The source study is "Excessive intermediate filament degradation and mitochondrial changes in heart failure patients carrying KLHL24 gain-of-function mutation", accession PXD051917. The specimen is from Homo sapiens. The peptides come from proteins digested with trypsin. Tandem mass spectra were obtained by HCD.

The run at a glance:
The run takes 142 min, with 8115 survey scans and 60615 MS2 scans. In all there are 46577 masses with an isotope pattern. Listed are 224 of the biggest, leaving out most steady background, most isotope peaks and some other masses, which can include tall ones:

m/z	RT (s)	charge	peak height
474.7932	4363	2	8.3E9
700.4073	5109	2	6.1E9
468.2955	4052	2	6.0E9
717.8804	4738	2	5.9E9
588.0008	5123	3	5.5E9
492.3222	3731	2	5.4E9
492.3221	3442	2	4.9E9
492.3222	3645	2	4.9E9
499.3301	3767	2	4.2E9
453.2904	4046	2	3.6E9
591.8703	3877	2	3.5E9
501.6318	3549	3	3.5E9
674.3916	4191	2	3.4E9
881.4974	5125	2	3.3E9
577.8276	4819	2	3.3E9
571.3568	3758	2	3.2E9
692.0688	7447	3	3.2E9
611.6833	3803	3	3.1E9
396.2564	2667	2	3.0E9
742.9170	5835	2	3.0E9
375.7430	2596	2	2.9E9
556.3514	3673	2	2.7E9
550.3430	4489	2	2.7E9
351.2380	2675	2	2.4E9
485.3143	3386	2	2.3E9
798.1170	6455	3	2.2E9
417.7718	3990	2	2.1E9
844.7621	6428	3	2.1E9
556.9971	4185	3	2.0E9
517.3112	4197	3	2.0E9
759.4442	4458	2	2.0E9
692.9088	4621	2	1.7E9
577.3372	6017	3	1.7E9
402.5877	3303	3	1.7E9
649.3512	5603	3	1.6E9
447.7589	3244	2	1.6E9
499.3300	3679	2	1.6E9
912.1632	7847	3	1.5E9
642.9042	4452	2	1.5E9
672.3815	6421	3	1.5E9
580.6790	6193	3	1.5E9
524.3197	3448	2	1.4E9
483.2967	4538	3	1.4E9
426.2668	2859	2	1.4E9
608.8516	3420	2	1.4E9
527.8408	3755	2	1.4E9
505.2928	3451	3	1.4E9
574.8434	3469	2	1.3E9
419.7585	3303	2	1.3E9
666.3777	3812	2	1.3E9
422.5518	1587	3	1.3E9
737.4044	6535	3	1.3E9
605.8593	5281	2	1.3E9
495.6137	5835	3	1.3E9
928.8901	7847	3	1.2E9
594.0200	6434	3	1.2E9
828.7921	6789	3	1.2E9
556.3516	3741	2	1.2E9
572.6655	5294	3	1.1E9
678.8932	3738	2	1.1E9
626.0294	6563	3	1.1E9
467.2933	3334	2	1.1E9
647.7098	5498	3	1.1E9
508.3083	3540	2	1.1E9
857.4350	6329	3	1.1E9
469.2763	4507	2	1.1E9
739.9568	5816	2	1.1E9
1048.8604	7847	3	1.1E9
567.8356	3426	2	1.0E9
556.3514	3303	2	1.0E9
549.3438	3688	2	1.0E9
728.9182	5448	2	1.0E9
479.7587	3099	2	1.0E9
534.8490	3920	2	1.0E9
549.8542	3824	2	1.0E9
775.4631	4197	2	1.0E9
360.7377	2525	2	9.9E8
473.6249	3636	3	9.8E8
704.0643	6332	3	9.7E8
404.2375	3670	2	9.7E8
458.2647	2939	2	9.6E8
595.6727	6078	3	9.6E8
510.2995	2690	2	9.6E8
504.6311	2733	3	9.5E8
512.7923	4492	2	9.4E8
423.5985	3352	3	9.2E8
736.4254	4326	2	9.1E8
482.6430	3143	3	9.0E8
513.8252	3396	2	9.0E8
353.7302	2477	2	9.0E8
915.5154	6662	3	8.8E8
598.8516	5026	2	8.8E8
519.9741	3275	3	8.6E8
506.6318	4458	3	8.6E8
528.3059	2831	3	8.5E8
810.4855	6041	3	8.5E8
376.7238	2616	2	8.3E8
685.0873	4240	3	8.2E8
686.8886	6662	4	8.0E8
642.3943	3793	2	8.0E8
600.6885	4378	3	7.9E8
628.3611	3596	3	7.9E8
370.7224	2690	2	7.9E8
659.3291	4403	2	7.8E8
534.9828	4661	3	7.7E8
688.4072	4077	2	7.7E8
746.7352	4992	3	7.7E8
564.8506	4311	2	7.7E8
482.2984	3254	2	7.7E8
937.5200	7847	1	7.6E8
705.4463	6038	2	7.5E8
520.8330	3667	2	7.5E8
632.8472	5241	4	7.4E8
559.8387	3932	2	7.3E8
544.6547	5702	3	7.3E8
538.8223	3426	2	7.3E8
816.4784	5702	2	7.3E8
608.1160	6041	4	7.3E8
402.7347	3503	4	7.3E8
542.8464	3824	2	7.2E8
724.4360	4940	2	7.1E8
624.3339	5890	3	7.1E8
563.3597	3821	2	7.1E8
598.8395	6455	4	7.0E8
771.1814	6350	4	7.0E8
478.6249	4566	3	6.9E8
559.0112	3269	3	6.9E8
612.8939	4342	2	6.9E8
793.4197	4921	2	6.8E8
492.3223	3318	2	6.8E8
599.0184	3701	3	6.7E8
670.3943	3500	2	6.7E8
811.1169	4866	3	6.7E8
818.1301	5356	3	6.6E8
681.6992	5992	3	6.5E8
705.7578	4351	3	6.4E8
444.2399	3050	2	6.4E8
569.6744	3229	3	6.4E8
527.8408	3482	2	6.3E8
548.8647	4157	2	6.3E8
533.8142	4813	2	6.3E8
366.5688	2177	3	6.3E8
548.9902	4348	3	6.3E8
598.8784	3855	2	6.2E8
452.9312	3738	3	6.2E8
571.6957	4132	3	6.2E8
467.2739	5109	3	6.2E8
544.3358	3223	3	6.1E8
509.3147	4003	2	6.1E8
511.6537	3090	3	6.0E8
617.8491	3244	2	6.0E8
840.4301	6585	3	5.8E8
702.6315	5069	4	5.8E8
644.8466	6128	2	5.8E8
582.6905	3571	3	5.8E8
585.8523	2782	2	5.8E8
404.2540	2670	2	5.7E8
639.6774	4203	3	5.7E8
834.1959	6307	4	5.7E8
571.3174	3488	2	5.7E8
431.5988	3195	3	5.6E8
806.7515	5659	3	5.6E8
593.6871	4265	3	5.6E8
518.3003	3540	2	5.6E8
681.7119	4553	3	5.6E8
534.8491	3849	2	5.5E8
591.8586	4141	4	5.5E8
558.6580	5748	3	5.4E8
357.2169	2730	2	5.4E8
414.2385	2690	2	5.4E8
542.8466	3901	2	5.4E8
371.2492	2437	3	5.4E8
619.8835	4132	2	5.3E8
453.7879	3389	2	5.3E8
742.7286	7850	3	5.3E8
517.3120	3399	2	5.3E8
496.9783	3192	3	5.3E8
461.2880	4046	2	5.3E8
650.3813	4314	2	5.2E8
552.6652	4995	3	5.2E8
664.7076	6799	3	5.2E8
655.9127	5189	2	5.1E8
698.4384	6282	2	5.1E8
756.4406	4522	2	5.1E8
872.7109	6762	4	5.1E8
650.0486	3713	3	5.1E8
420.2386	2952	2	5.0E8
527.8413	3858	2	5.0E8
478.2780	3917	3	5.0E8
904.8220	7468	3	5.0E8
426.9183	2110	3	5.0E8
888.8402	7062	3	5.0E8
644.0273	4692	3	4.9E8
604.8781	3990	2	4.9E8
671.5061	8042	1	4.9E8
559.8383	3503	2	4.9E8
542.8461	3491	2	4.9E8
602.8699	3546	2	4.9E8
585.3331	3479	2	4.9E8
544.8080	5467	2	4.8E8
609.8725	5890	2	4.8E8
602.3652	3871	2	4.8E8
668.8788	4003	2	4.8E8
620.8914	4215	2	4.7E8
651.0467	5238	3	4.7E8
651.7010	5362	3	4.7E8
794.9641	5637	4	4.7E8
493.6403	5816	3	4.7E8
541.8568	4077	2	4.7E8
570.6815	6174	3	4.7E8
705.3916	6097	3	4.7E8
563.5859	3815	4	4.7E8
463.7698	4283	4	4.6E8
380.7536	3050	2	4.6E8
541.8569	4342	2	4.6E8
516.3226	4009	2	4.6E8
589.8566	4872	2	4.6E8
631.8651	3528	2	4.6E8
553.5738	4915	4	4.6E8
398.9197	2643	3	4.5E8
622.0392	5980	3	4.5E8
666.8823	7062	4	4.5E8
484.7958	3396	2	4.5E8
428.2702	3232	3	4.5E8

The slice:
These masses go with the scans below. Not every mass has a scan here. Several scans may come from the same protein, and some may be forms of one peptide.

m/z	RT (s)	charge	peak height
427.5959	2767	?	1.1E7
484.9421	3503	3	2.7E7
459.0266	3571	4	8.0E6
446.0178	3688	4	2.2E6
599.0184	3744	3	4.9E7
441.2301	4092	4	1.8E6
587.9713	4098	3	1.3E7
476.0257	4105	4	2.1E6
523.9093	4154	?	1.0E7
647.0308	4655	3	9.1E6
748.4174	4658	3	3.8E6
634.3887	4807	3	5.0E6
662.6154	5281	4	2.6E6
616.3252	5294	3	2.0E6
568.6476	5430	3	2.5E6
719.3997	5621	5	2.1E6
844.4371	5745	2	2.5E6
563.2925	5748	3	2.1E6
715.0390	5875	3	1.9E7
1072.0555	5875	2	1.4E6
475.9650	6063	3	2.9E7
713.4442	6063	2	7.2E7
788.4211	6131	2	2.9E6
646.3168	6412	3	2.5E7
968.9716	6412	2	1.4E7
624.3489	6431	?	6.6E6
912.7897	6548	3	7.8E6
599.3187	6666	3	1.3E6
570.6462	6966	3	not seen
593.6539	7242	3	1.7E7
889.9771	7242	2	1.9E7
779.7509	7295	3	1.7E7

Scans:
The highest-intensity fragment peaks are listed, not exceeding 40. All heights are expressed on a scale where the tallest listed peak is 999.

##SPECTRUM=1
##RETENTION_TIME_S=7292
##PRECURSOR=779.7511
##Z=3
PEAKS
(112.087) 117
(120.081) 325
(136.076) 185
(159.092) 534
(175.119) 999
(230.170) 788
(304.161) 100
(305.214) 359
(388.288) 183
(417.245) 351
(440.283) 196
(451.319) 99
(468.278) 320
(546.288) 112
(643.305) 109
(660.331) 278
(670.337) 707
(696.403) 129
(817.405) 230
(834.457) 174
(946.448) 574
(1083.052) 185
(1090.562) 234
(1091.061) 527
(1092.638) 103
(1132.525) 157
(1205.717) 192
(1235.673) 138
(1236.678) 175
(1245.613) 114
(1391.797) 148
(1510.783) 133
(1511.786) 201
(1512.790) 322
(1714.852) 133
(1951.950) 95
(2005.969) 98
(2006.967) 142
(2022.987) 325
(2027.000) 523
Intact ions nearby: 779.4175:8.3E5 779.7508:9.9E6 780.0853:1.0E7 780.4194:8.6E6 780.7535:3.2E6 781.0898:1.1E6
Best match: [TMTpro]-YSDFEWLK[TMTpro]NELER
Est. probability: 99%
Close rivals: n/a
Annotated peaks: 175.12 (y1), 670.34 (b3), 946.45 (b5), 159.09 (imm W), 305.21 (whole tag), 417.25 (y3), 120.08 (imm F), 468.28 (b1), 660.33 (y5), 817.41 (b4), 440.28 (a1), 1205.72 (y7), 136.08 (imm Y), 834.46 (y10++), 1132.53 (b6), 1391.80 (y8), 696.40 (y8++), 112.09 (imm R-NH3), 1245.61 (b7), 546.29 (y4), 643.31 (y5-NH3), 1092.64 (y6), 304.16 (y2)

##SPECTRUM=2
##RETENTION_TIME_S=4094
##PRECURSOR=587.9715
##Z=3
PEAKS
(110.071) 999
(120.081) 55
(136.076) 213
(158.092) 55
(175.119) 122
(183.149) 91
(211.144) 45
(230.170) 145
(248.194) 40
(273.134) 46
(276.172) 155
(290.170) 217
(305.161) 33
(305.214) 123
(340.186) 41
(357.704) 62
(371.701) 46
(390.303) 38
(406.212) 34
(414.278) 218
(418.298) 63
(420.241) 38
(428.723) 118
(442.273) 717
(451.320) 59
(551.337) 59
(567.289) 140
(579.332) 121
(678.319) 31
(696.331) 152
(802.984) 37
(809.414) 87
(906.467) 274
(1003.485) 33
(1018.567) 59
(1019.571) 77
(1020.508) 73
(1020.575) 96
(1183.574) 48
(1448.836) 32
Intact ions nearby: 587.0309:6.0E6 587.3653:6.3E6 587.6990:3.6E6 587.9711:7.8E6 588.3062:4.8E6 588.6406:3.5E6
Best match: [TMTpro]-HHYNPLESASFR
Est. probability: 99%
Close rivals: n/a
Annotated peaks: 110.07 (imm H), 442.27 (b1), 906.47 (y8), 414.28 (a1), 290.17 (b2++), 136.08 (imm Y), 696.33 (y6), 567.29 (y5), 305.21 (whole tag), 175.12 (y1), 579.33 (b2), 428.72 (b4++), 183.15 (internal PL-CO), 809.41 (y7), 1020.51 (y9), 551.34 (a2), 158.09 (y1-NH3), 120.08 (imm F), 1183.57 (y10), 371.70 (b3++), 211.14 (internal PL), 340.19 (internal PLE), 1003.49 (y9-NH3), 305.16 (y2-NH3), 678.32 (y6-H2O)

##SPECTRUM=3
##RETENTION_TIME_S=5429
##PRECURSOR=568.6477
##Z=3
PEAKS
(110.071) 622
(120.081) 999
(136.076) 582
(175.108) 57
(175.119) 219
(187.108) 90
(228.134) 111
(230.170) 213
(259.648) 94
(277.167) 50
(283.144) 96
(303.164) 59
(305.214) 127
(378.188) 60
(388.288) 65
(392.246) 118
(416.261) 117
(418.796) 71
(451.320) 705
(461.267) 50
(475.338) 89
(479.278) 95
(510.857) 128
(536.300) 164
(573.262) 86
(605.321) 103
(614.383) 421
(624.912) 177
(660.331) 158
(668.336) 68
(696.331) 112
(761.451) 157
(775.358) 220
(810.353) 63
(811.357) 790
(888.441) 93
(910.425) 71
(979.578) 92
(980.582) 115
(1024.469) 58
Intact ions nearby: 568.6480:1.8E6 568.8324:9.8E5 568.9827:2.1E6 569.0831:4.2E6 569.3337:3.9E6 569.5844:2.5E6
Best match: TTQQNISAVFYK[TMTpro]
Est. probability: 85%
Close rivals: other [15%]
Annotated peaks: 120.08 (imm F), 451.32 (y1), 136.08 (imm Y), 614.38 (y2), 761.45 (y3), 305.21 (whole tag), 228.13 (internal NI), 573.26 (b5), 668.34 (b6-H2O), 303.16 (a3), 175.11 (a2)

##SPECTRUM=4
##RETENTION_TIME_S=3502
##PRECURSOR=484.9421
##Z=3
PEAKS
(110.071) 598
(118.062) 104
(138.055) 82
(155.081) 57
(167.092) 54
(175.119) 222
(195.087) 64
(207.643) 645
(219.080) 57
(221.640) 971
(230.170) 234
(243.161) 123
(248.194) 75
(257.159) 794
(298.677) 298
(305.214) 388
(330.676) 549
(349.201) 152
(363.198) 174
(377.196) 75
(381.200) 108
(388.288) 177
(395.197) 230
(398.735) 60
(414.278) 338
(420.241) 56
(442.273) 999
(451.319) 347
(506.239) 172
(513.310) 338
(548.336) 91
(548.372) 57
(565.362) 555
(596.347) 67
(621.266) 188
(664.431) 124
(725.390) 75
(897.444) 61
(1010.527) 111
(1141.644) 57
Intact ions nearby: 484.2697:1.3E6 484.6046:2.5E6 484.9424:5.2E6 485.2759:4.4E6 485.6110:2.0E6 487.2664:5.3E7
Best match: [TMTpro]-HAM[Oxidation]EVNK[TMTpro]
Est. probability: 99%
Close rivals: n/a
Annotated peaks: 442.27 (b1), 221.64 (b1++), 257.16 (b2++), 110.07 (imm H), 565.36 (y2), 330.68 (b3++), 305.21 (whole tag), 451.32 (y1), 414.28 (a1), 513.31 (b2), 395.20 (b4++), 664.43 (y3), 548.34 (y2-NH3), 725.39 (b4-CH4SO), 596.35 (b3-CH4SO), 219.08 (internal AM[Oxidation])

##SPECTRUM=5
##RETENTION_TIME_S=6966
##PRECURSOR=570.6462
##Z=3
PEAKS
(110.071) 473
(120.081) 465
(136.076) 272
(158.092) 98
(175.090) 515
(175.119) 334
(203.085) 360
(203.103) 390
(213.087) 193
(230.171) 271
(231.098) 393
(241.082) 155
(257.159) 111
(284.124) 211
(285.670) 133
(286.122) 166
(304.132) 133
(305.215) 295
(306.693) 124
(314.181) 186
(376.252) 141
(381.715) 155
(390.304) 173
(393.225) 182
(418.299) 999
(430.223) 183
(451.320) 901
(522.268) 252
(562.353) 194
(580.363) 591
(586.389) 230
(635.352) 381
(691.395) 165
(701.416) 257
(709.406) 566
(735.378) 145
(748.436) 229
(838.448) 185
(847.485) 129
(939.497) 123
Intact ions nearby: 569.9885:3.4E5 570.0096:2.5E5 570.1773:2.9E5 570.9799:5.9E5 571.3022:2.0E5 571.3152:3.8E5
Best match: [TMTpro]-LPADTC[Carbamidomethyl]LLEFAR
Est. probability: 99%
Close rivals: n/a
Annotated peaks: 418.30 (b1), 120.08 (imm F), 635.35 (y5), 175.12 (y1), 305.22 (whole tag), 701.42 (b4), 522.27 (y4), 586.39 (b3), 748.44 (y6), 284.12 (internal PAD), 393.23 (y3), 390.30 (a1), 158.09 (y1-NH3)

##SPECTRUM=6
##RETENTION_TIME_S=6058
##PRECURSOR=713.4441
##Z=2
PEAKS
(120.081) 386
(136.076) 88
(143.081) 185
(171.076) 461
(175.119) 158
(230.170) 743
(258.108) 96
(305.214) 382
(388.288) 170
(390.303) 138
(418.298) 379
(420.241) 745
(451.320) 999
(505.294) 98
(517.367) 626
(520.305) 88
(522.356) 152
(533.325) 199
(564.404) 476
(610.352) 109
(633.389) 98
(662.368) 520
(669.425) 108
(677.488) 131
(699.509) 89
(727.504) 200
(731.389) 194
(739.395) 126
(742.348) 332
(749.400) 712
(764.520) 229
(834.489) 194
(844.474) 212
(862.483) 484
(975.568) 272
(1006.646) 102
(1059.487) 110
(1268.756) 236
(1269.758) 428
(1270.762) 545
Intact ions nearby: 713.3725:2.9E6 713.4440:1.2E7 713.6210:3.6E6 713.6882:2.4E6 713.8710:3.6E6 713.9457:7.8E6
Best match: [TMTpro]-DLESIIK[TMTpro]
Est. probability: 99%
Close rivals: n/a
Annotated peaks: 451.32 (y1), 420.24 (b1), 749.40 (b4), 662.37 (b3), 862.48 (b5), 564.40 (y2), 305.21 (whole tag), 975.57 (b6), 764.52 (y4), 844.47 (b5-H2O), 533.33 (b2), 834.49 (a5), 731.39 (b4-H2O), 677.49 (y3), 1006.65 (y6)

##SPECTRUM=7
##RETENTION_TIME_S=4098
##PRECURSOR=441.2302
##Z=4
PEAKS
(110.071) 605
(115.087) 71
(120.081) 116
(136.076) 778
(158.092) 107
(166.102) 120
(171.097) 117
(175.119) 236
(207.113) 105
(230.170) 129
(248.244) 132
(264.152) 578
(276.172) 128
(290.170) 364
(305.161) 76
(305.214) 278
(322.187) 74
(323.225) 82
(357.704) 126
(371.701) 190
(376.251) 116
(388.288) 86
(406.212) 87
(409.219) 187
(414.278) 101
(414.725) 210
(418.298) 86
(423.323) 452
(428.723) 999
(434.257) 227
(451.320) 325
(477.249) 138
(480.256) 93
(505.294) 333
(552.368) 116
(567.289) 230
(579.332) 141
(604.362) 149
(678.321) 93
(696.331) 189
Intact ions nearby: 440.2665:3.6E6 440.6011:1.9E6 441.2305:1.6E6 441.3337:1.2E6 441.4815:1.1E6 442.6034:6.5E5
Same neutral mass as scan 2, at another charge and at about the same time. The peaks in common include scan 2's b2, b2++, b3++, b4++, y1, y5 and y6.
Best match: [TMTpro]-HHYNPLESASFR
Est. probability: 99%
Close rivals: n/a
Annotated peaks: 428.72 (b4++), 136.08 (imm Y), 110.07 (imm H), 290.17 (b2++), 305.21 (whole tag), 175.12 (y1), 567.29 (y5), 371.70 (b3++), 696.33 (y6), 409.22 (y3), 579.33 (b2), 477.25 (b5++), 120.08 (imm F), 158.09 (y1-NH3), 414.28 (a1), 678.32 (y6-H2O), 480.26 (y4), 305.16 (y2-NH3), 322.19 (y2)

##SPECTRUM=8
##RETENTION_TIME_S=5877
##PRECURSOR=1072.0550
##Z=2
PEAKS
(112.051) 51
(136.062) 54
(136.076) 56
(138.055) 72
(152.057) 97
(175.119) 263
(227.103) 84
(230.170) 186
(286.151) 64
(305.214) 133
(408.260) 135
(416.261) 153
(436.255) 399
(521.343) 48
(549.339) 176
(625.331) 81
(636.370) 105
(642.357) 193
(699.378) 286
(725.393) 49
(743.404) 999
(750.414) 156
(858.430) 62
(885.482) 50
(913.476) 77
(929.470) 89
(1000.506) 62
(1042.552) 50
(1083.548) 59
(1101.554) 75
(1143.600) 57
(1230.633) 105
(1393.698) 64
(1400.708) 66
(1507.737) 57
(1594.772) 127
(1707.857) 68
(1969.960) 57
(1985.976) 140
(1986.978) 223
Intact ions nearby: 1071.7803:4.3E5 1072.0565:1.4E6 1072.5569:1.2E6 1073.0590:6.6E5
Best match: [TMTpro]-MLSNYSTIADTPEIQR
Est. probability: 99%
Close rivals: n/a
Annotated peaks: 743.40 (y6), 436.26 (b1), 175.12 (y1), 642.36 (y5), 549.34 (b2), 750.41 (b4), 416.26 (y3), 408.26 (a1), 305.21 (whole tag), 1594.77 (y14), 1230.63 (y11), 636.37 (b3), 929.47 (y8), 227.10 (internal PE), 625.33 (y5-NH3), 913.48 (b5), 1101.55 (b7), 1707.86 (y15), 1400.71 (b10), 286.15 (y2-NH3), 1393.70 (y12), 1000.51 (b6), 858.43 (y7), 1083.55 (b7-H2O), 1507.74 (y13), 1143.60 (y10), 136.08 (imm Y), 885.48 (a5), 1042.55 (y9), 725.39 (y6-H2O), 521.34 (a2)

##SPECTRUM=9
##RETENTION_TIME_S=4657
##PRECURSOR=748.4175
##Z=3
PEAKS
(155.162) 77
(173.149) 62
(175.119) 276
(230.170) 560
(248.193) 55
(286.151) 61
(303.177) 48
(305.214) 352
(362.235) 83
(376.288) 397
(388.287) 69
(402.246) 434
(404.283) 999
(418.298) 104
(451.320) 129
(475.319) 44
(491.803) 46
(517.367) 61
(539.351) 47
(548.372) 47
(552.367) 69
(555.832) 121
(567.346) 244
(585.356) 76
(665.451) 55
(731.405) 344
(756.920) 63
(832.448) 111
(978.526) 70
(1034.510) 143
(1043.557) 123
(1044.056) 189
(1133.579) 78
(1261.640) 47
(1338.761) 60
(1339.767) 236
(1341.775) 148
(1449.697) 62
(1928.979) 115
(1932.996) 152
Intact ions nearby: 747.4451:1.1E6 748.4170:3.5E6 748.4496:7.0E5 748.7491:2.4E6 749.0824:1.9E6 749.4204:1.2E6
Best match: [TMTpro]-GK[TMTpro]GMQVSTDTLDVQR
Est. probability: 99%
Close rivals: n/a
Annotated peaks: 402.25 (y3), 305.21 (whole tag), 731.41 (y6), 175.12 (y1), 1034.51 (y9), 555.83 (b5++), 362.24 (b1), 1133.58 (y10), 756.92 (b9++), 1449.70 (y13), 286.15 (y2-NH3), 303.18 (y2), 1261.64 (y11), 491.80 (b4++)

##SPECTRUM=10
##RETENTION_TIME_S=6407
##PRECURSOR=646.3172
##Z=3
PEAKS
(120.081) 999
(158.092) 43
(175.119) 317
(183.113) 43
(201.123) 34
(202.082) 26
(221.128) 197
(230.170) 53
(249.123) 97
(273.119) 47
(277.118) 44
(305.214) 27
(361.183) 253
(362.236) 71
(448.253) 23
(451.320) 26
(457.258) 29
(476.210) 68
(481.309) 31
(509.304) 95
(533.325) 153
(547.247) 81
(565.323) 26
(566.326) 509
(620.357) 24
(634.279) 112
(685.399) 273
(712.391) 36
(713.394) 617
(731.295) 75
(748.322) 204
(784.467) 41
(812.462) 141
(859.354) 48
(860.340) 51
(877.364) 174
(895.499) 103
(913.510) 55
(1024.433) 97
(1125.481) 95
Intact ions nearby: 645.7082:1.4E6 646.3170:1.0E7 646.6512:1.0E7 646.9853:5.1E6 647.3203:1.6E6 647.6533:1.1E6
Best match: [TMTpro]-GFGFVTFENSADADR
Est. probability: 99%
Close rivals: n/a
Annotated peaks: 120.08 (imm F), 713.39 (b4), 566.33 (b3), 175.12 (y1), 685.40 (a4), 361.18 (y3), 748.32 (y7), 221.13 (internal TF-CO), 877.36 (y8), 812.46 (b5), 634.28 (y6), 895.50 (b6-H2O), 1024.43 (y9), 249.12 (internal TF), 1125.48 (y10), 509.30 (b2), 547.25 (y5), 731.30 (y7-NH3), 362.24 (b1), 476.21 (y4), 913.51 (b6), 860.34 (y8-NH3), 859.35 (y8-H2O), 273.12 (y2-NH3), 277.12 (internal FE), 158.09 (y1-NH3), 183.11 (internal VT-H2O), 784.47 (a5), 201.12 (internal VT), 481.31 (a2), 305.21 (whole tag), 202.08 (internal NS)

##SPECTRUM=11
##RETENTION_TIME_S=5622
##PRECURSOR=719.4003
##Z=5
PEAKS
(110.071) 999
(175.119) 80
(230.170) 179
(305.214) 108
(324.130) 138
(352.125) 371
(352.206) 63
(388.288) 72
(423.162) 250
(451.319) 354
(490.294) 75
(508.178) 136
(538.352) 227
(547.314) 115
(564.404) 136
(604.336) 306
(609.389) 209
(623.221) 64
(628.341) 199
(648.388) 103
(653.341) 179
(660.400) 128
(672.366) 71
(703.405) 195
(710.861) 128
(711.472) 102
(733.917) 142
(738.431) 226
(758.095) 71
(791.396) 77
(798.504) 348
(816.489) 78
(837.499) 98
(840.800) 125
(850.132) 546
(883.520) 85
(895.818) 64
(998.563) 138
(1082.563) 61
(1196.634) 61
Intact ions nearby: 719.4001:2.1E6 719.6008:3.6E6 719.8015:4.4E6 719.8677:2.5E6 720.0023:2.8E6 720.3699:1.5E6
Best match: [TMTpro]-GQGIMNK[TMTpro]EPAVIGRPDFEHAVEASK[TMTpro]
Est. probability: 99%
Close rivals: n/a
Annotated peaks: 110.07 (imm H), 850.13 (b18+++), 451.32 (y1), 538.35 (y2), 738.43 (y4), 609.39 (y3), 733.92 (b8++), 660.40 (b4), 547.31 (b3), 305.21 (whole tag), 837.50 (y5), 490.29 (b2), 758.10 (b16+++), 895.82 (b19+++)

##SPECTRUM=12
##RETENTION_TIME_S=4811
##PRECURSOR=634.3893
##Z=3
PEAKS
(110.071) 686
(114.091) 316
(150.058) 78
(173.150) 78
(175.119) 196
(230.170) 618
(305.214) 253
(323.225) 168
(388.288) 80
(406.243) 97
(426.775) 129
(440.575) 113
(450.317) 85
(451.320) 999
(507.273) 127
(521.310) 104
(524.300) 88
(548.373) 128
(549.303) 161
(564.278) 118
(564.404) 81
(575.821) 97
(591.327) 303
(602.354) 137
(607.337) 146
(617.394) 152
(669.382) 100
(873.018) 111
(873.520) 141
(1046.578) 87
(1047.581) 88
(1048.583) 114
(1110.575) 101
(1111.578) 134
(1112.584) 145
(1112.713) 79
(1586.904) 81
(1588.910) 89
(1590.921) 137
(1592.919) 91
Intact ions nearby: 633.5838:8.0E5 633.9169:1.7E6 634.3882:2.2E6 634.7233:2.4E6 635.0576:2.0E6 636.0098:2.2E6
Best match: [TMTpro]-K[TMTpro]DLENEIK[TMTpro]
Est. probability: 90%
Close rivals: n/a
Annotated peaks: 451.32 (y1), 305.21 (whole tag), 426.78 (b2++), 669.38 (b6++), 564.40 (y2)

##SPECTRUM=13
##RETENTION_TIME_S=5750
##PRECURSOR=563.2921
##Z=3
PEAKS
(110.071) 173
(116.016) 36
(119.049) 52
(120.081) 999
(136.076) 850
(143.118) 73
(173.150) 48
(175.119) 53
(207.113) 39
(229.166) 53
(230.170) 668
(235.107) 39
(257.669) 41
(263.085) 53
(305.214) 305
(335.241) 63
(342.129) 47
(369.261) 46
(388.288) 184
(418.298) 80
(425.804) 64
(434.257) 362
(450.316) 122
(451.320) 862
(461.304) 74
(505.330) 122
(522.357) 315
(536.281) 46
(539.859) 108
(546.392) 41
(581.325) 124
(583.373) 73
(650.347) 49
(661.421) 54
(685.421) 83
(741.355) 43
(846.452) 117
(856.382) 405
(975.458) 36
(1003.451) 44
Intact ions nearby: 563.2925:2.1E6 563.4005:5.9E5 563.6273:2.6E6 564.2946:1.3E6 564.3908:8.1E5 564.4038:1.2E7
Best match: [TMTpro]-EFC[Carbamidomethyl]DFYAK[TMTpro]
Est. probability: 99%
Close rivals: n/a
Annotated peaks: 120.08 (imm F), 451.32 (y1), 136.08 (imm Y), 856.38 (b4), 434.26 (b1), 522.36 (y2), 305.21 (whole tag), 581.33 (b2), 505.33 (y2-NH3), 685.42 (y3), 1003.45 (b5), 741.36 (b3), 207.11 (internal YA-CO), 235.11 (internal YA), 975.46 (a5)

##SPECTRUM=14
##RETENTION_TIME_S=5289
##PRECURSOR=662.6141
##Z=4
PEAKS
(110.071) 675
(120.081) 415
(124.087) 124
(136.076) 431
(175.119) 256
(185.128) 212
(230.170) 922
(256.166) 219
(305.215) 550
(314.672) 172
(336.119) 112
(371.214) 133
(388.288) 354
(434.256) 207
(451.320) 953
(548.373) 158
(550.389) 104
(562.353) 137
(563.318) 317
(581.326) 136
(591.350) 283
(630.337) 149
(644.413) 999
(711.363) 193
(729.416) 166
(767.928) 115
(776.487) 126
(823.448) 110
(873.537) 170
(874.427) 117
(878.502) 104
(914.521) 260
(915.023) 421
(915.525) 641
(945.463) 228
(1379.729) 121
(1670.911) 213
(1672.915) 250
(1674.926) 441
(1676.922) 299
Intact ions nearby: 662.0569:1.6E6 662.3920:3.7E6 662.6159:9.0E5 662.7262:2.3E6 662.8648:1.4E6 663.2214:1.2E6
Best match: [TMTpro]-GFSDYAHMK[TMTpro]EPPEVK[TMTpro]
Est. probability: 99%
Close rivals: n/a
Annotated peaks: 451.32 (y1), 110.07 (imm H), 305.22 (whole tag), 136.08 (imm Y), 120.08 (imm F), 945.46 (b6), 711.36 (b4), 873.54 (y5), 776.49 (y4), 874.43 (b5), 878.50 (y10-H2O++), 550.39 (y2)

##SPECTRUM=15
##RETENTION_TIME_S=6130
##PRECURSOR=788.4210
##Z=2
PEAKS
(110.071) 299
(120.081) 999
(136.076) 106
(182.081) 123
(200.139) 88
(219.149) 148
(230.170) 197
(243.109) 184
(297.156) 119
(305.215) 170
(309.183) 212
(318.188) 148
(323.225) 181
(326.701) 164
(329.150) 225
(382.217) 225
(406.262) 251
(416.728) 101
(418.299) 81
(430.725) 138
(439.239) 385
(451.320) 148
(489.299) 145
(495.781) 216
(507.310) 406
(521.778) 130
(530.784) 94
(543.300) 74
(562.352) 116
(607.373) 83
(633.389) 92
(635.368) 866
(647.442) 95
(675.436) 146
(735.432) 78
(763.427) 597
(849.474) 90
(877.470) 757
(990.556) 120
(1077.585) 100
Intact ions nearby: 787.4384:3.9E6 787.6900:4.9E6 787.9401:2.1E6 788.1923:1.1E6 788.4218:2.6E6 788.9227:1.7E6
Best match: [TMTpro]-TTQQNISAVFY
Est. probability: 99%
Close rivals: n/a
Annotated peaks: 120.08 (imm F), 635.37 (b3), 877.47 (b5), 763.43 (b4), 507.31 (b2), 406.26 (b1), 329.15 (y2), 243.11 (internal QN), 305.22 (whole tag), 489.30 (b2-H2O), 182.08 (y1), 990.56 (b6), 136.08 (imm Y), 1077.59 (b7), 849.47 (a5), 607.37 (a3), 735.43 (a4)

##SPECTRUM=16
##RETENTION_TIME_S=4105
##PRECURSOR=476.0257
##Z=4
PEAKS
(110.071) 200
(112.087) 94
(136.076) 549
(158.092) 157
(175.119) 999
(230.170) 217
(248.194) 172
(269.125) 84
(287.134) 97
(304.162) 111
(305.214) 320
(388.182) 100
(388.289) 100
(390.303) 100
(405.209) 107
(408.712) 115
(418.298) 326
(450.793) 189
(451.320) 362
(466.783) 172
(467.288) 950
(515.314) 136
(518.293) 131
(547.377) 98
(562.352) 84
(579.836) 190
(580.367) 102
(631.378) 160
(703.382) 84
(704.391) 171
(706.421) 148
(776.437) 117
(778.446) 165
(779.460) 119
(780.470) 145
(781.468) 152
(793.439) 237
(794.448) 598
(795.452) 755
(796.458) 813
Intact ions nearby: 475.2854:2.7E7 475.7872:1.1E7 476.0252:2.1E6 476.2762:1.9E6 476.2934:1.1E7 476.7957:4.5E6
Best match: [TMTpro]-YK[TMTpro]EEYEK[TMTpro]
Est. probability: 99%
Close rivals: n/a
Annotated peaks: 136.08 (imm Y), 451.32 (y1), 305.21 (whole tag), 579.84 (b4++), 450.79 (b2++), 515.31 (b3++), 580.37 (y2), 562.35 (y2-H2O)

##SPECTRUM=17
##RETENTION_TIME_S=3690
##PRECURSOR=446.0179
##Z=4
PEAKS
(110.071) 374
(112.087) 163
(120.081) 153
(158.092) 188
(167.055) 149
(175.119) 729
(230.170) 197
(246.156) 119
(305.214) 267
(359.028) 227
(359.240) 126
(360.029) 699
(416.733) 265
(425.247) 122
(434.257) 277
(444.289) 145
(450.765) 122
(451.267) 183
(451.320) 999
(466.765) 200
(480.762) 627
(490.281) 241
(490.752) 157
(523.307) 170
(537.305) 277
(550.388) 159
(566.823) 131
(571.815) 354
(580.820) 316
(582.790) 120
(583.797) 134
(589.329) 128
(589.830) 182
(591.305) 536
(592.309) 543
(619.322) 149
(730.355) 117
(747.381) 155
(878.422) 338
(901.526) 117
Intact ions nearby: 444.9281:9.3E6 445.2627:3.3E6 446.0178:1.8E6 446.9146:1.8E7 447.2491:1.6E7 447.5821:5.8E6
Best match: [TMTpro]-RNQEQLSAVK[TMTpro]
Est. probability: 99%
Close rivals: n/a
Annotated peaks: 451.32 (y1), 480.76 (b5++), 571.82 (b7-H2O++), 580.82 (b7++), 537.31 (b6++), 305.21 (whole tag), 416.73 (b4++), 112.09 (imm R-NH3), 550.39 (y2)
Probably co-isolated: [TMTpro]-RMQEMIAR, 3+, precursor 446.91. Ions: 175.12 (y1), 246.16 (y2), 359.24 (y3), 490.28 (y4), 619.32 (y5), 747.38 (y6), 878.42 (y7)

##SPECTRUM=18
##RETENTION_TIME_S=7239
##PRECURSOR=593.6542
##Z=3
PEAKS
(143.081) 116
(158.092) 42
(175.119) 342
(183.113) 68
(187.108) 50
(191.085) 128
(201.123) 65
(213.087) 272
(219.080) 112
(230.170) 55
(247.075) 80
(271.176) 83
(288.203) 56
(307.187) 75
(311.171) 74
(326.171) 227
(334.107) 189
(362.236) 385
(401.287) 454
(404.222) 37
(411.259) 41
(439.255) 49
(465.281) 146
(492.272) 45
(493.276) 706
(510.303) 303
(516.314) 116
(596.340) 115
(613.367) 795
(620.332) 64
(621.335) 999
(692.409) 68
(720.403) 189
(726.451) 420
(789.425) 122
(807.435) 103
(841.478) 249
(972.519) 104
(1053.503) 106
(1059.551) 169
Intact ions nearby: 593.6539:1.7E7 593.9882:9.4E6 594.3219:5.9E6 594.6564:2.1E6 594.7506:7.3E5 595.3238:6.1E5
Best match: [TMTpro]-GMQVSMDIPDILR
Est. probability: 99%
Close rivals: n/a
Annotated peaks: 621.34 (b3), 613.37 (y5), 493.28 (b2), 401.29 (y3), 726.45 (y6), 362.24 (b1), 175.12 (y1), 213.09 (internal PD), 841.48 (y7), 326.17 (internal DIP), 720.40 (b4), 334.11 (internal SMD), 1059.55 (y9), 465.28 (a2), 191.09 (internal SM-CO), 789.43 (b5-H2O), 516.31 (y4), 596.34 (y5-NH3), 219.08 (internal SM), 1053.50 (b7), 972.52 (y8), 807.44 (b5), 271.18 (y2-NH3), 247.08 (internal MD), 307.19 (y5++), 692.41 (a4), 288.20 (y2), 187.11 (internal VS), 439.26 (internal IPDI), 158.09 (y1-NH3)

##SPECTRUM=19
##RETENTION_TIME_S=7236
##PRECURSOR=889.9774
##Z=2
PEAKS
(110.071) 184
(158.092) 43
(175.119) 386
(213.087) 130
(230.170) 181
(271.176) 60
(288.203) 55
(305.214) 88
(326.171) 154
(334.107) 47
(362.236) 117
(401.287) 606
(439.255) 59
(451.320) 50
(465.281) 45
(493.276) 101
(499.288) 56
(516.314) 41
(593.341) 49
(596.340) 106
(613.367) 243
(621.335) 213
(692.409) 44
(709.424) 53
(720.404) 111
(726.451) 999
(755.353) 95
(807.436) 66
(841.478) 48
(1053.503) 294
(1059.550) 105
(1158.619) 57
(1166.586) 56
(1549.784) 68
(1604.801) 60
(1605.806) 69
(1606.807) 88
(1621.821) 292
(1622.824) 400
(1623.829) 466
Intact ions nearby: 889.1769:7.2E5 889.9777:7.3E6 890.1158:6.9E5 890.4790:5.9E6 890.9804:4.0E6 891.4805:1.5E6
The same neutral mass as scan 18, at another charge and at about the same time. Recurring here: scan 18's y1, y2, y3, y4, y5, y6, y7 and y9.
Best match: [TMTpro]-GMQVSMDIPDILR
Est. probability: 99%
Close rivals: n/a
Annotated peaks: 726.45 (y6), 401.29 (y3), 175.12 (y1), 1053.50 (b7), 613.37 (y5), 621.34 (b3), 326.17 (internal DIP), 213.09 (internal PD), 362.24 (b1), 720.40 (b4), 596.34 (y5-NH3), 1059.55 (y9), 493.28 (b2), 305.21 (whole tag), 807.44 (b5), 271.18 (y2-NH3), 439.26 (internal IPDI), 1158.62 (y10), 1166.59 (b8), 499.29 (y4-NH3), 288.20 (y2), 709.42 (y6-NH3), 593.34 (a3), 841.48 (y7), 334.11 (internal SMD), 465.28 (a2), 692.41 (a4), 158.09 (y1-NH3), 516.31 (y4)

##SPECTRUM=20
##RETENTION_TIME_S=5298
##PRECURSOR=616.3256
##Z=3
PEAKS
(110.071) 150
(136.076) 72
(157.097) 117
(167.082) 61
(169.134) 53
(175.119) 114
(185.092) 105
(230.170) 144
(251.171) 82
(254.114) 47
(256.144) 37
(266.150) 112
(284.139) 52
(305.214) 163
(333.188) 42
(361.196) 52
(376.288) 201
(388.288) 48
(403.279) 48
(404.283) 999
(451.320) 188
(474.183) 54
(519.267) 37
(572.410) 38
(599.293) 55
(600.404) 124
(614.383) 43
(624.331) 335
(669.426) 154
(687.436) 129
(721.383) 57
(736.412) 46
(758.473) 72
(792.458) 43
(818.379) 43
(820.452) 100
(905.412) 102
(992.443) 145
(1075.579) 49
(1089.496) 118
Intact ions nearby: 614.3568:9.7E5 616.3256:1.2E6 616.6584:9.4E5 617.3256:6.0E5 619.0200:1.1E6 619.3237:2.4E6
Best match: [TMTpro]-VPVSAPSSSDPWTGR
Est. probability: 99%
Close rivals: n/a
Annotated peaks: 404.28 (b1), 376.29 (a1), 305.21 (whole tag), 669.43 (b4-H2O), 992.44 (y9), 687.44 (b4), 600.40 (b3), 1089.50 (y10), 157.10 (internal PS-CO), 175.12 (y1), 185.09 (internal PS), 905.41 (y8), 758.47 (b5), 167.08 (internal PS-H2O), 599.29 (y5-NH3), 474.18 (internal PSSSD), 284.14 (internal PW), 818.38 (y7), 333.19 (y3), 572.41 (a3), 256.14 (internal PW-CO), 519.27 (y4)

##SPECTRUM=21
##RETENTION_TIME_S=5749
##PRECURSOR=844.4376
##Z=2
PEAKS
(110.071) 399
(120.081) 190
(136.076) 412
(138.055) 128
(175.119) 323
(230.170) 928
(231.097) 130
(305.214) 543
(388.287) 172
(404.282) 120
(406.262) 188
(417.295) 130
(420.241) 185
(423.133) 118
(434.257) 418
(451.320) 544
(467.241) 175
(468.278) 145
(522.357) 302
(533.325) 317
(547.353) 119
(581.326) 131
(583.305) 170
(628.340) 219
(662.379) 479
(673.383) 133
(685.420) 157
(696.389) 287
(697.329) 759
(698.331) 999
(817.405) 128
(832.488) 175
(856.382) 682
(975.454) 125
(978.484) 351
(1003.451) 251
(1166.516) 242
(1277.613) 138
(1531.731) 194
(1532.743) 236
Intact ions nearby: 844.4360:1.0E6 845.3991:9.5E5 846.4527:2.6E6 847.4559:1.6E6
Same neutral mass as scan 13, at another charge and at about the same time. The peaks in common include scan 13's b1, b2, b4, b5, y1, y2 and y3.
Best match: [TMTpro]-EFC[Carbamidomethyl]DFYAK[TMTpro]
Est. probability: 99%
Close rivals: n/a
Annotated peaks: 856.38 (b4), 451.32 (y1), 305.21 (whole tag), 434.26 (b1), 136.08 (imm Y), 522.36 (y2), 1003.45 (b5), 1166.52 (b6), 120.08 (imm F), 406.26 (a1), 832.49 (y4), 685.42 (y3), 581.33 (b2), 975.45 (a5), 423.13 (internal FC[Carbamidomethyl]D)

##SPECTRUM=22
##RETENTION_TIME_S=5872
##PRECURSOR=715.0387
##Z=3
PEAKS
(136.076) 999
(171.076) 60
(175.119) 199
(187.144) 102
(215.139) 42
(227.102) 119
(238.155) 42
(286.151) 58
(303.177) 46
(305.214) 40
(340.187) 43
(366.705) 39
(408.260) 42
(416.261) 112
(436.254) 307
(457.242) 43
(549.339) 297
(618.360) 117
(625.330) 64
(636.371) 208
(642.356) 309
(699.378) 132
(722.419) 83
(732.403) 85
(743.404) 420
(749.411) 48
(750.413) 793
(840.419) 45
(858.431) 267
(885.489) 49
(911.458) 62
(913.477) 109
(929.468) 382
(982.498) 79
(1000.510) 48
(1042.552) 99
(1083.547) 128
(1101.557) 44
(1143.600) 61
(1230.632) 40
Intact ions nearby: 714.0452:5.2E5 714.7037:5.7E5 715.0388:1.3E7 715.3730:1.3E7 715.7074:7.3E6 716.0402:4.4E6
The same neutral mass as scan 8, at another charge and at about the same time. Recurring here: scan 8's y3, y5, y6, y7, y8, y9, y10 and y11.
Best match: [TMTpro]-MLSNYSTIADTPEIQR
Est. probability: 99%
Close rivals: n/a
Annotated peaks: 136.08 (imm Y), 750.41 (b4), 743.40 (y6), 929.47 (y8), 642.36 (y5), 436.25 (b1), 549.34 (b2), 858.43 (y7), 636.37 (b3), 175.12 (y1), 1083.55 (b7-H2O), 227.10 (internal PE), 618.36 (b3-H2O), 416.26 (y3), 913.48 (b5), 187.14 (internal TI-CO), 1042.55 (y9), 732.40 (b4-H2O), 722.42 (a4), 982.50 (b6-H2O), 625.33 (y5-NH3), 911.46 (y8-H2O), 1143.60 (y10), 286.15 (y2-NH3), 1000.51 (b6), 303.18 (y2), 840.42 (y7-H2O), 1101.56 (b7), 340.19 (internal PEI), 215.14 (internal TI), 408.26 (a1), 305.21 (whole tag), 1230.63 (y11)

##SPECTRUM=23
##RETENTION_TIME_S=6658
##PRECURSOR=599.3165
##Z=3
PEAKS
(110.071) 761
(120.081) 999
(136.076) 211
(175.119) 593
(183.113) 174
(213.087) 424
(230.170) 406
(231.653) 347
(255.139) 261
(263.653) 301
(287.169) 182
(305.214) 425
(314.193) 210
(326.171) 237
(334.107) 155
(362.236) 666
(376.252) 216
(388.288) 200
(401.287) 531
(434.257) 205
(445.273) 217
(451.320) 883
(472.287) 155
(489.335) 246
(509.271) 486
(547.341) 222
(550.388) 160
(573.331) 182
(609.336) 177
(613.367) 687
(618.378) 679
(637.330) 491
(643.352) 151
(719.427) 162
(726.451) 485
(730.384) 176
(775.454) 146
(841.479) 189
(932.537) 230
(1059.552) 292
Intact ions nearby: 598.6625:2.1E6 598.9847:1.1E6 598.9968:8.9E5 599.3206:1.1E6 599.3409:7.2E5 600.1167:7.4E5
Best match: [TMTpro]-GM[Oxidation]QVSMDIPDILR with an M+1 precursor
Est. probability: 90%
Close rivals: n/a
Annotated peaks: 613.37 (y5), 362.24 (b1), 175.12 (y1), 401.29 (y3), 637.33 (b3), 509.27 (b2), 726.45 (y6), 305.21 (whole tag), 1059.55 (y9), 326.17 (internal DIP), 445.27 (b2-CH4SO), 841.48 (y7), 573.33 (b3-CH4SO), 609.34 (a3), 334.11 (internal SMD)

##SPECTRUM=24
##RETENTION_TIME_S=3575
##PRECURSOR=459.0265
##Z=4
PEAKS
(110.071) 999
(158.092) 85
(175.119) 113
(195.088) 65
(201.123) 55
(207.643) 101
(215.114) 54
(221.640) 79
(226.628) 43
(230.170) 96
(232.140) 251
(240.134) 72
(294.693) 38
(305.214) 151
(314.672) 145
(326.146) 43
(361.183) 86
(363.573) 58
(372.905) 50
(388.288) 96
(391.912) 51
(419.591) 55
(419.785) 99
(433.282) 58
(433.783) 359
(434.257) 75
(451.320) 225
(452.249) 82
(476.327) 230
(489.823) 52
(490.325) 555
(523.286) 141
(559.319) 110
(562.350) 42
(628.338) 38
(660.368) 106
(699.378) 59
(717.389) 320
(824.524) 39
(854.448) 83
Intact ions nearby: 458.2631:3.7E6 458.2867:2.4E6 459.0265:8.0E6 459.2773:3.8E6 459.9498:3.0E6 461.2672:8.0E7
Best match: [TMTpro]-EK[TMTpro]LHGTVVEGR
Est. probability: 99%
Close rivals: n/a
Annotated peaks: 110.07 (imm H), 490.33 (b3++), 433.78 (b2++), 717.39 (y7), 232.14 (y2), 305.21 (whole tag), 175.12 (y1), 559.32 (y5), 660.37 (y6), 361.18 (y3), 158.09 (y1-NH3), 854.45 (y8), 434.26 (b1), 195.09 (internal HG), 699.38 (y7-H2O), 201.12 (internal TV), 215.11 (y2-NH3), 391.91 (b5+++), 372.91 (b4+++)

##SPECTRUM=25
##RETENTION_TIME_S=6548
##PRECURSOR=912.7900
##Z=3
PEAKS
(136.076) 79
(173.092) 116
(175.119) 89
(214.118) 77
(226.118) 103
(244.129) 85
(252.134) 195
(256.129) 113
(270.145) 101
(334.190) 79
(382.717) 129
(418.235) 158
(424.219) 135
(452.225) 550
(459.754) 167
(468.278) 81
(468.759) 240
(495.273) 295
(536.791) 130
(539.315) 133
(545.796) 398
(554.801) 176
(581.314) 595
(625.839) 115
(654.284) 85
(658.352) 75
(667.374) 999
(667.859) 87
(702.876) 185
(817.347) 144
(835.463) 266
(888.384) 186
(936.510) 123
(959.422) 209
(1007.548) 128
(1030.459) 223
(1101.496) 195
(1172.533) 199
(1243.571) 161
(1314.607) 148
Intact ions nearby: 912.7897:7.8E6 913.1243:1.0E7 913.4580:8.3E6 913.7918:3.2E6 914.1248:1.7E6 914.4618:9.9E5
Best match: [TMTpro]-YAQPATATAATAAAAAAAAYSDGYGR
Est. probability: 99%
Close rivals: n/a
Annotated peaks: 667.37 (b3), 452.23 (y4), 835.46 (b5), 1030.46 (y10), 959.42 (y9), 1172.53 (y12), 252.13 (internal PAT-H2O), 1101.50 (y11), 888.38 (y8), 1243.57 (y13), 1314.61 (y14), 817.35 (y7), 539.32 (b2), 1007.55 (b7), 936.51 (b6), 173.09 (internal AT), 226.12 (internal QP), 270.15 (internal PAT), 175.12 (y1), 654.28 (y6), 244.13 (internal ATA), 468.28 (b1), 136.08 (imm Y), 214.12 (internal AAA)

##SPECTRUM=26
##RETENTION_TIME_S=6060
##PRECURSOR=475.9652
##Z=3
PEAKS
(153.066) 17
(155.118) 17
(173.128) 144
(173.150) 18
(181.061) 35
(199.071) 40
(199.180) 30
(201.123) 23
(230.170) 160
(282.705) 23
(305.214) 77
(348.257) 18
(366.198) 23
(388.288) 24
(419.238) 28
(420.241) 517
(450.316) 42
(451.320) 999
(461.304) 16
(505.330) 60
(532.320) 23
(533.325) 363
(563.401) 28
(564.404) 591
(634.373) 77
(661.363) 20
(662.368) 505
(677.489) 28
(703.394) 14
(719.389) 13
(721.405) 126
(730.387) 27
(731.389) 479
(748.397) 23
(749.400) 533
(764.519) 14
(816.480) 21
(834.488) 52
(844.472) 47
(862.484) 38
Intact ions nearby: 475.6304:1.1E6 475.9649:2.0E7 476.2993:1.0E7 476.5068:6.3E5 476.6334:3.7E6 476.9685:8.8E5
The same neutral mass as scan 6, at another charge and at about the same time. The peaks in common include scan 6's b2, b3, b4, b5, y1, y2, y3 and y4.
Best match: [TMTpro]-DLESIIK[TMTpro]
Est. probability: 98%
Close rivals: n/a
Annotated peaks: 451.32 (y1), 564.40 (y2), 749.40 (b4), 420.24 (b1), 662.37 (b3), 731.39 (b4-H2O), 533.33 (b2), 173.13 (internal SI-CO), 721.41 (a4), 305.21 (whole tag), 634.37 (a3), 505.33 (a2), 834.49 (a5), 844.47 (b5-H2O), 862.48 (b5), 677.49 (y3), 282.71 (y2++), 201.12 (internal SI), 764.52 (y4)

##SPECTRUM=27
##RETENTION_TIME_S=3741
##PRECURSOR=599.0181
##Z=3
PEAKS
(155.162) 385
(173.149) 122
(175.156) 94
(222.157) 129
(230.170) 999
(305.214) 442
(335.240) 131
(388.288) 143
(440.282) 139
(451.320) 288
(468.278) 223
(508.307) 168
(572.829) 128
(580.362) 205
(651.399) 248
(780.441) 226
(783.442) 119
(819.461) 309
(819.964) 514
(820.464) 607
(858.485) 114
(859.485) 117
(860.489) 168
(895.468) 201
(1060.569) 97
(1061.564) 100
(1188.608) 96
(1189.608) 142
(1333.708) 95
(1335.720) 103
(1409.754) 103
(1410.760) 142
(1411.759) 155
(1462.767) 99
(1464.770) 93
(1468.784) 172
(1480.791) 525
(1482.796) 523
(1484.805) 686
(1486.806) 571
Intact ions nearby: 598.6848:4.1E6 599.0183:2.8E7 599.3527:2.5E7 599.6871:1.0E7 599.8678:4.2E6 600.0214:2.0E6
Best match: [TMTpro]-YK[TMTpro]DEAEK[TMTpro]
Est. probability: 99%
Close rivals: n/a
Annotated peaks: 305.21 (whole tag), 451.32 (y1), 651.40 (y3), 780.44 (y4), 468.28 (b1), 580.36 (y2), 895.47 (y5), 508.31 (b3++), 440.28 (a1), 572.83 (b4++)

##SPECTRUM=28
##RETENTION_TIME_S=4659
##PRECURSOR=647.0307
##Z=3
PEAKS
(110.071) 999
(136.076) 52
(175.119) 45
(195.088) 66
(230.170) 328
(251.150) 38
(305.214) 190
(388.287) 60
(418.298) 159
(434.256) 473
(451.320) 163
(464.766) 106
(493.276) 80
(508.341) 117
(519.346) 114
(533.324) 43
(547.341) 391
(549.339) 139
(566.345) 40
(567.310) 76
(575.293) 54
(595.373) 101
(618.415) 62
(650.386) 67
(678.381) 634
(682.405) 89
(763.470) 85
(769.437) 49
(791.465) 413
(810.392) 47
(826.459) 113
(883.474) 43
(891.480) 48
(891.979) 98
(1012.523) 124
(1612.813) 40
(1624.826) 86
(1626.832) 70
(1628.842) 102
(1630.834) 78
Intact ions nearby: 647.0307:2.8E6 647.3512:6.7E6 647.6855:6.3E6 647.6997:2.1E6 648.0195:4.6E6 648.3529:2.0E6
Best match: [TMTpro]-FDNEMK[TMTpro]DK[TMTpro]
Est. probability: 98%
Close rivals: n/a
Annotated peaks: 678.38 (y6-NH3++), 305.21 (whole tag), 451.32 (y1), 567.31 (b2), 810.39 (b4), 566.35 (y2)
Probably co-isolated: [TMTpro]-LMELHGEGSSSGK[TMTpro], 3+, precursor 647.35. Ions: 508.34 (y2), 549.34 (b2), 595.37 (y3), 682.41 (y4), 769.44 (y5), 791.47 (b4), 826.46 (y6), 1012.52 (y8)

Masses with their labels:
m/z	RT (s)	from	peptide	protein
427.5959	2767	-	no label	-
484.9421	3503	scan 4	[TMTpro]-HAM[Oxidation]EVNK[TMTpro]	NEBL
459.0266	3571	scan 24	[TMTpro]-EK[TMTpro]LHGTVVEGR	RBFOX2 (or a close relative)
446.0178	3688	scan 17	[TMTpro]-RNQEQLSAVK[TMTpro]	NEBL
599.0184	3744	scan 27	[TMTpro]-YK[TMTpro]DEAEK[TMTpro]	NEBL
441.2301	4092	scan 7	[TMTpro]-HHYNPLESASFR	NEBL
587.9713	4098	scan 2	[TMTpro]-HHYNPLESASFR	NEBL
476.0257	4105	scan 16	[TMTpro]-YK[TMTpro]EEYEK[TMTpro]	NEBL (or a close relative)
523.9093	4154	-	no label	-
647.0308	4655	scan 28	[TMTpro]-FDNEMK[TMTpro]DK[TMTpro]	NEBL
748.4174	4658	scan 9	[TMTpro]-GK[TMTpro]GMQVSTDTLDVQR	NEBL
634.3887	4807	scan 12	[TMTpro]-K[TMTpro]DLENEIK[TMTpro]	NEBL
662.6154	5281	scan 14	[TMTpro]-GFSDYAHMK[TMTpro]EPPEVK[TMTpro]	NEBL
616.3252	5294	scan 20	[TMTpro]-VPVSAPSSSDPWTGR	CBL
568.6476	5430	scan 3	TTQQNISAVFYK[TMTpro]	NEBL
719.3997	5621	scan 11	[TMTpro]-GQGIMNK[TMTpro]EPAVIGRPDFEHAVEASK[TMTpro]	NEBL
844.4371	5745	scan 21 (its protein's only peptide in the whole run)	[TMTpro]-EFC[Carbamidomethyl]DFYAK[TMTpro]	LIMS3 (or a close relative) (rests on one peptide)
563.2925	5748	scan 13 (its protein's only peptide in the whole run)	[TMTpro]-EFC[Carbamidomethyl]DFYAK[TMTpro]	LIMS3 (or a close relative) (rests on one peptide)
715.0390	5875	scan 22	[TMTpro]-MLSNYSTIADTPEIQR	NEBL
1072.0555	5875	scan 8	[TMTpro]-MLSNYSTIADTPEIQR	NEBL
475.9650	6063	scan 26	[TMTpro]-DLESIIK[TMTpro]	NEBL
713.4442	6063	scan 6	[TMTpro]-DLESIIK[TMTpro]	NEBL
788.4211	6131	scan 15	[TMTpro]-TTQQNISAVFY	NEBL
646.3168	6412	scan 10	[TMTpro]-GFGFVTFENSADADR	RBFOX2 (or a close relative)
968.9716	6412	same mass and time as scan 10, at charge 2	[TMTpro]-GFGFVTFENSADADR	RBFOX2 (or a close relative)
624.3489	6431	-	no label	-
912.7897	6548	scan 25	[TMTpro]-YAQPATATAATAAAAAAAAYSDGYGR	RBFOX2
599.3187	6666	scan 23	[TMTpro]-GM[Oxidation]QVSMDIPDILR with an M+1 precursor	NEBL
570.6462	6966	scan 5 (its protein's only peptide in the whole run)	[TMTpro]-LPADTC[Carbamidomethyl]LLEFAR	LPCAT1 (rests on one peptide)
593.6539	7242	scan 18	[TMTpro]-GMQVSMDIPDILR	NEBL
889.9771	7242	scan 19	[TMTpro]-GMQVSMDIPDILR	NEBL
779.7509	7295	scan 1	[TMTpro]-YSDFEWLK[TMTpro]NELER	SNX12

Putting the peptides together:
- Scans 2, 3, 4, 6, 7, 8, 9, 11, 12, 14, 15, 16, 17, 18, 19, 22, 23, 26, 27 and 28: 15 peptides of Nebulette (NEBL, O76041). These scans cover residues 135-156, 200-224, 235-242, 244-255, 339-345, 414-421, 452-458, 496-510, 535-547, 560-582, 585-596 and 678-687 of its 1014 residues. 1 of the peptides could also come from a close relative.
- Scans 10, 24 and 25: 3 peptides of RNA binding protein fox-1 homolog 2 (RBFOX2, O43251). These scans cover residues 161-175, 178-188 and 330-355 of its 390 residues. 2 of the peptides could also come from a close relative.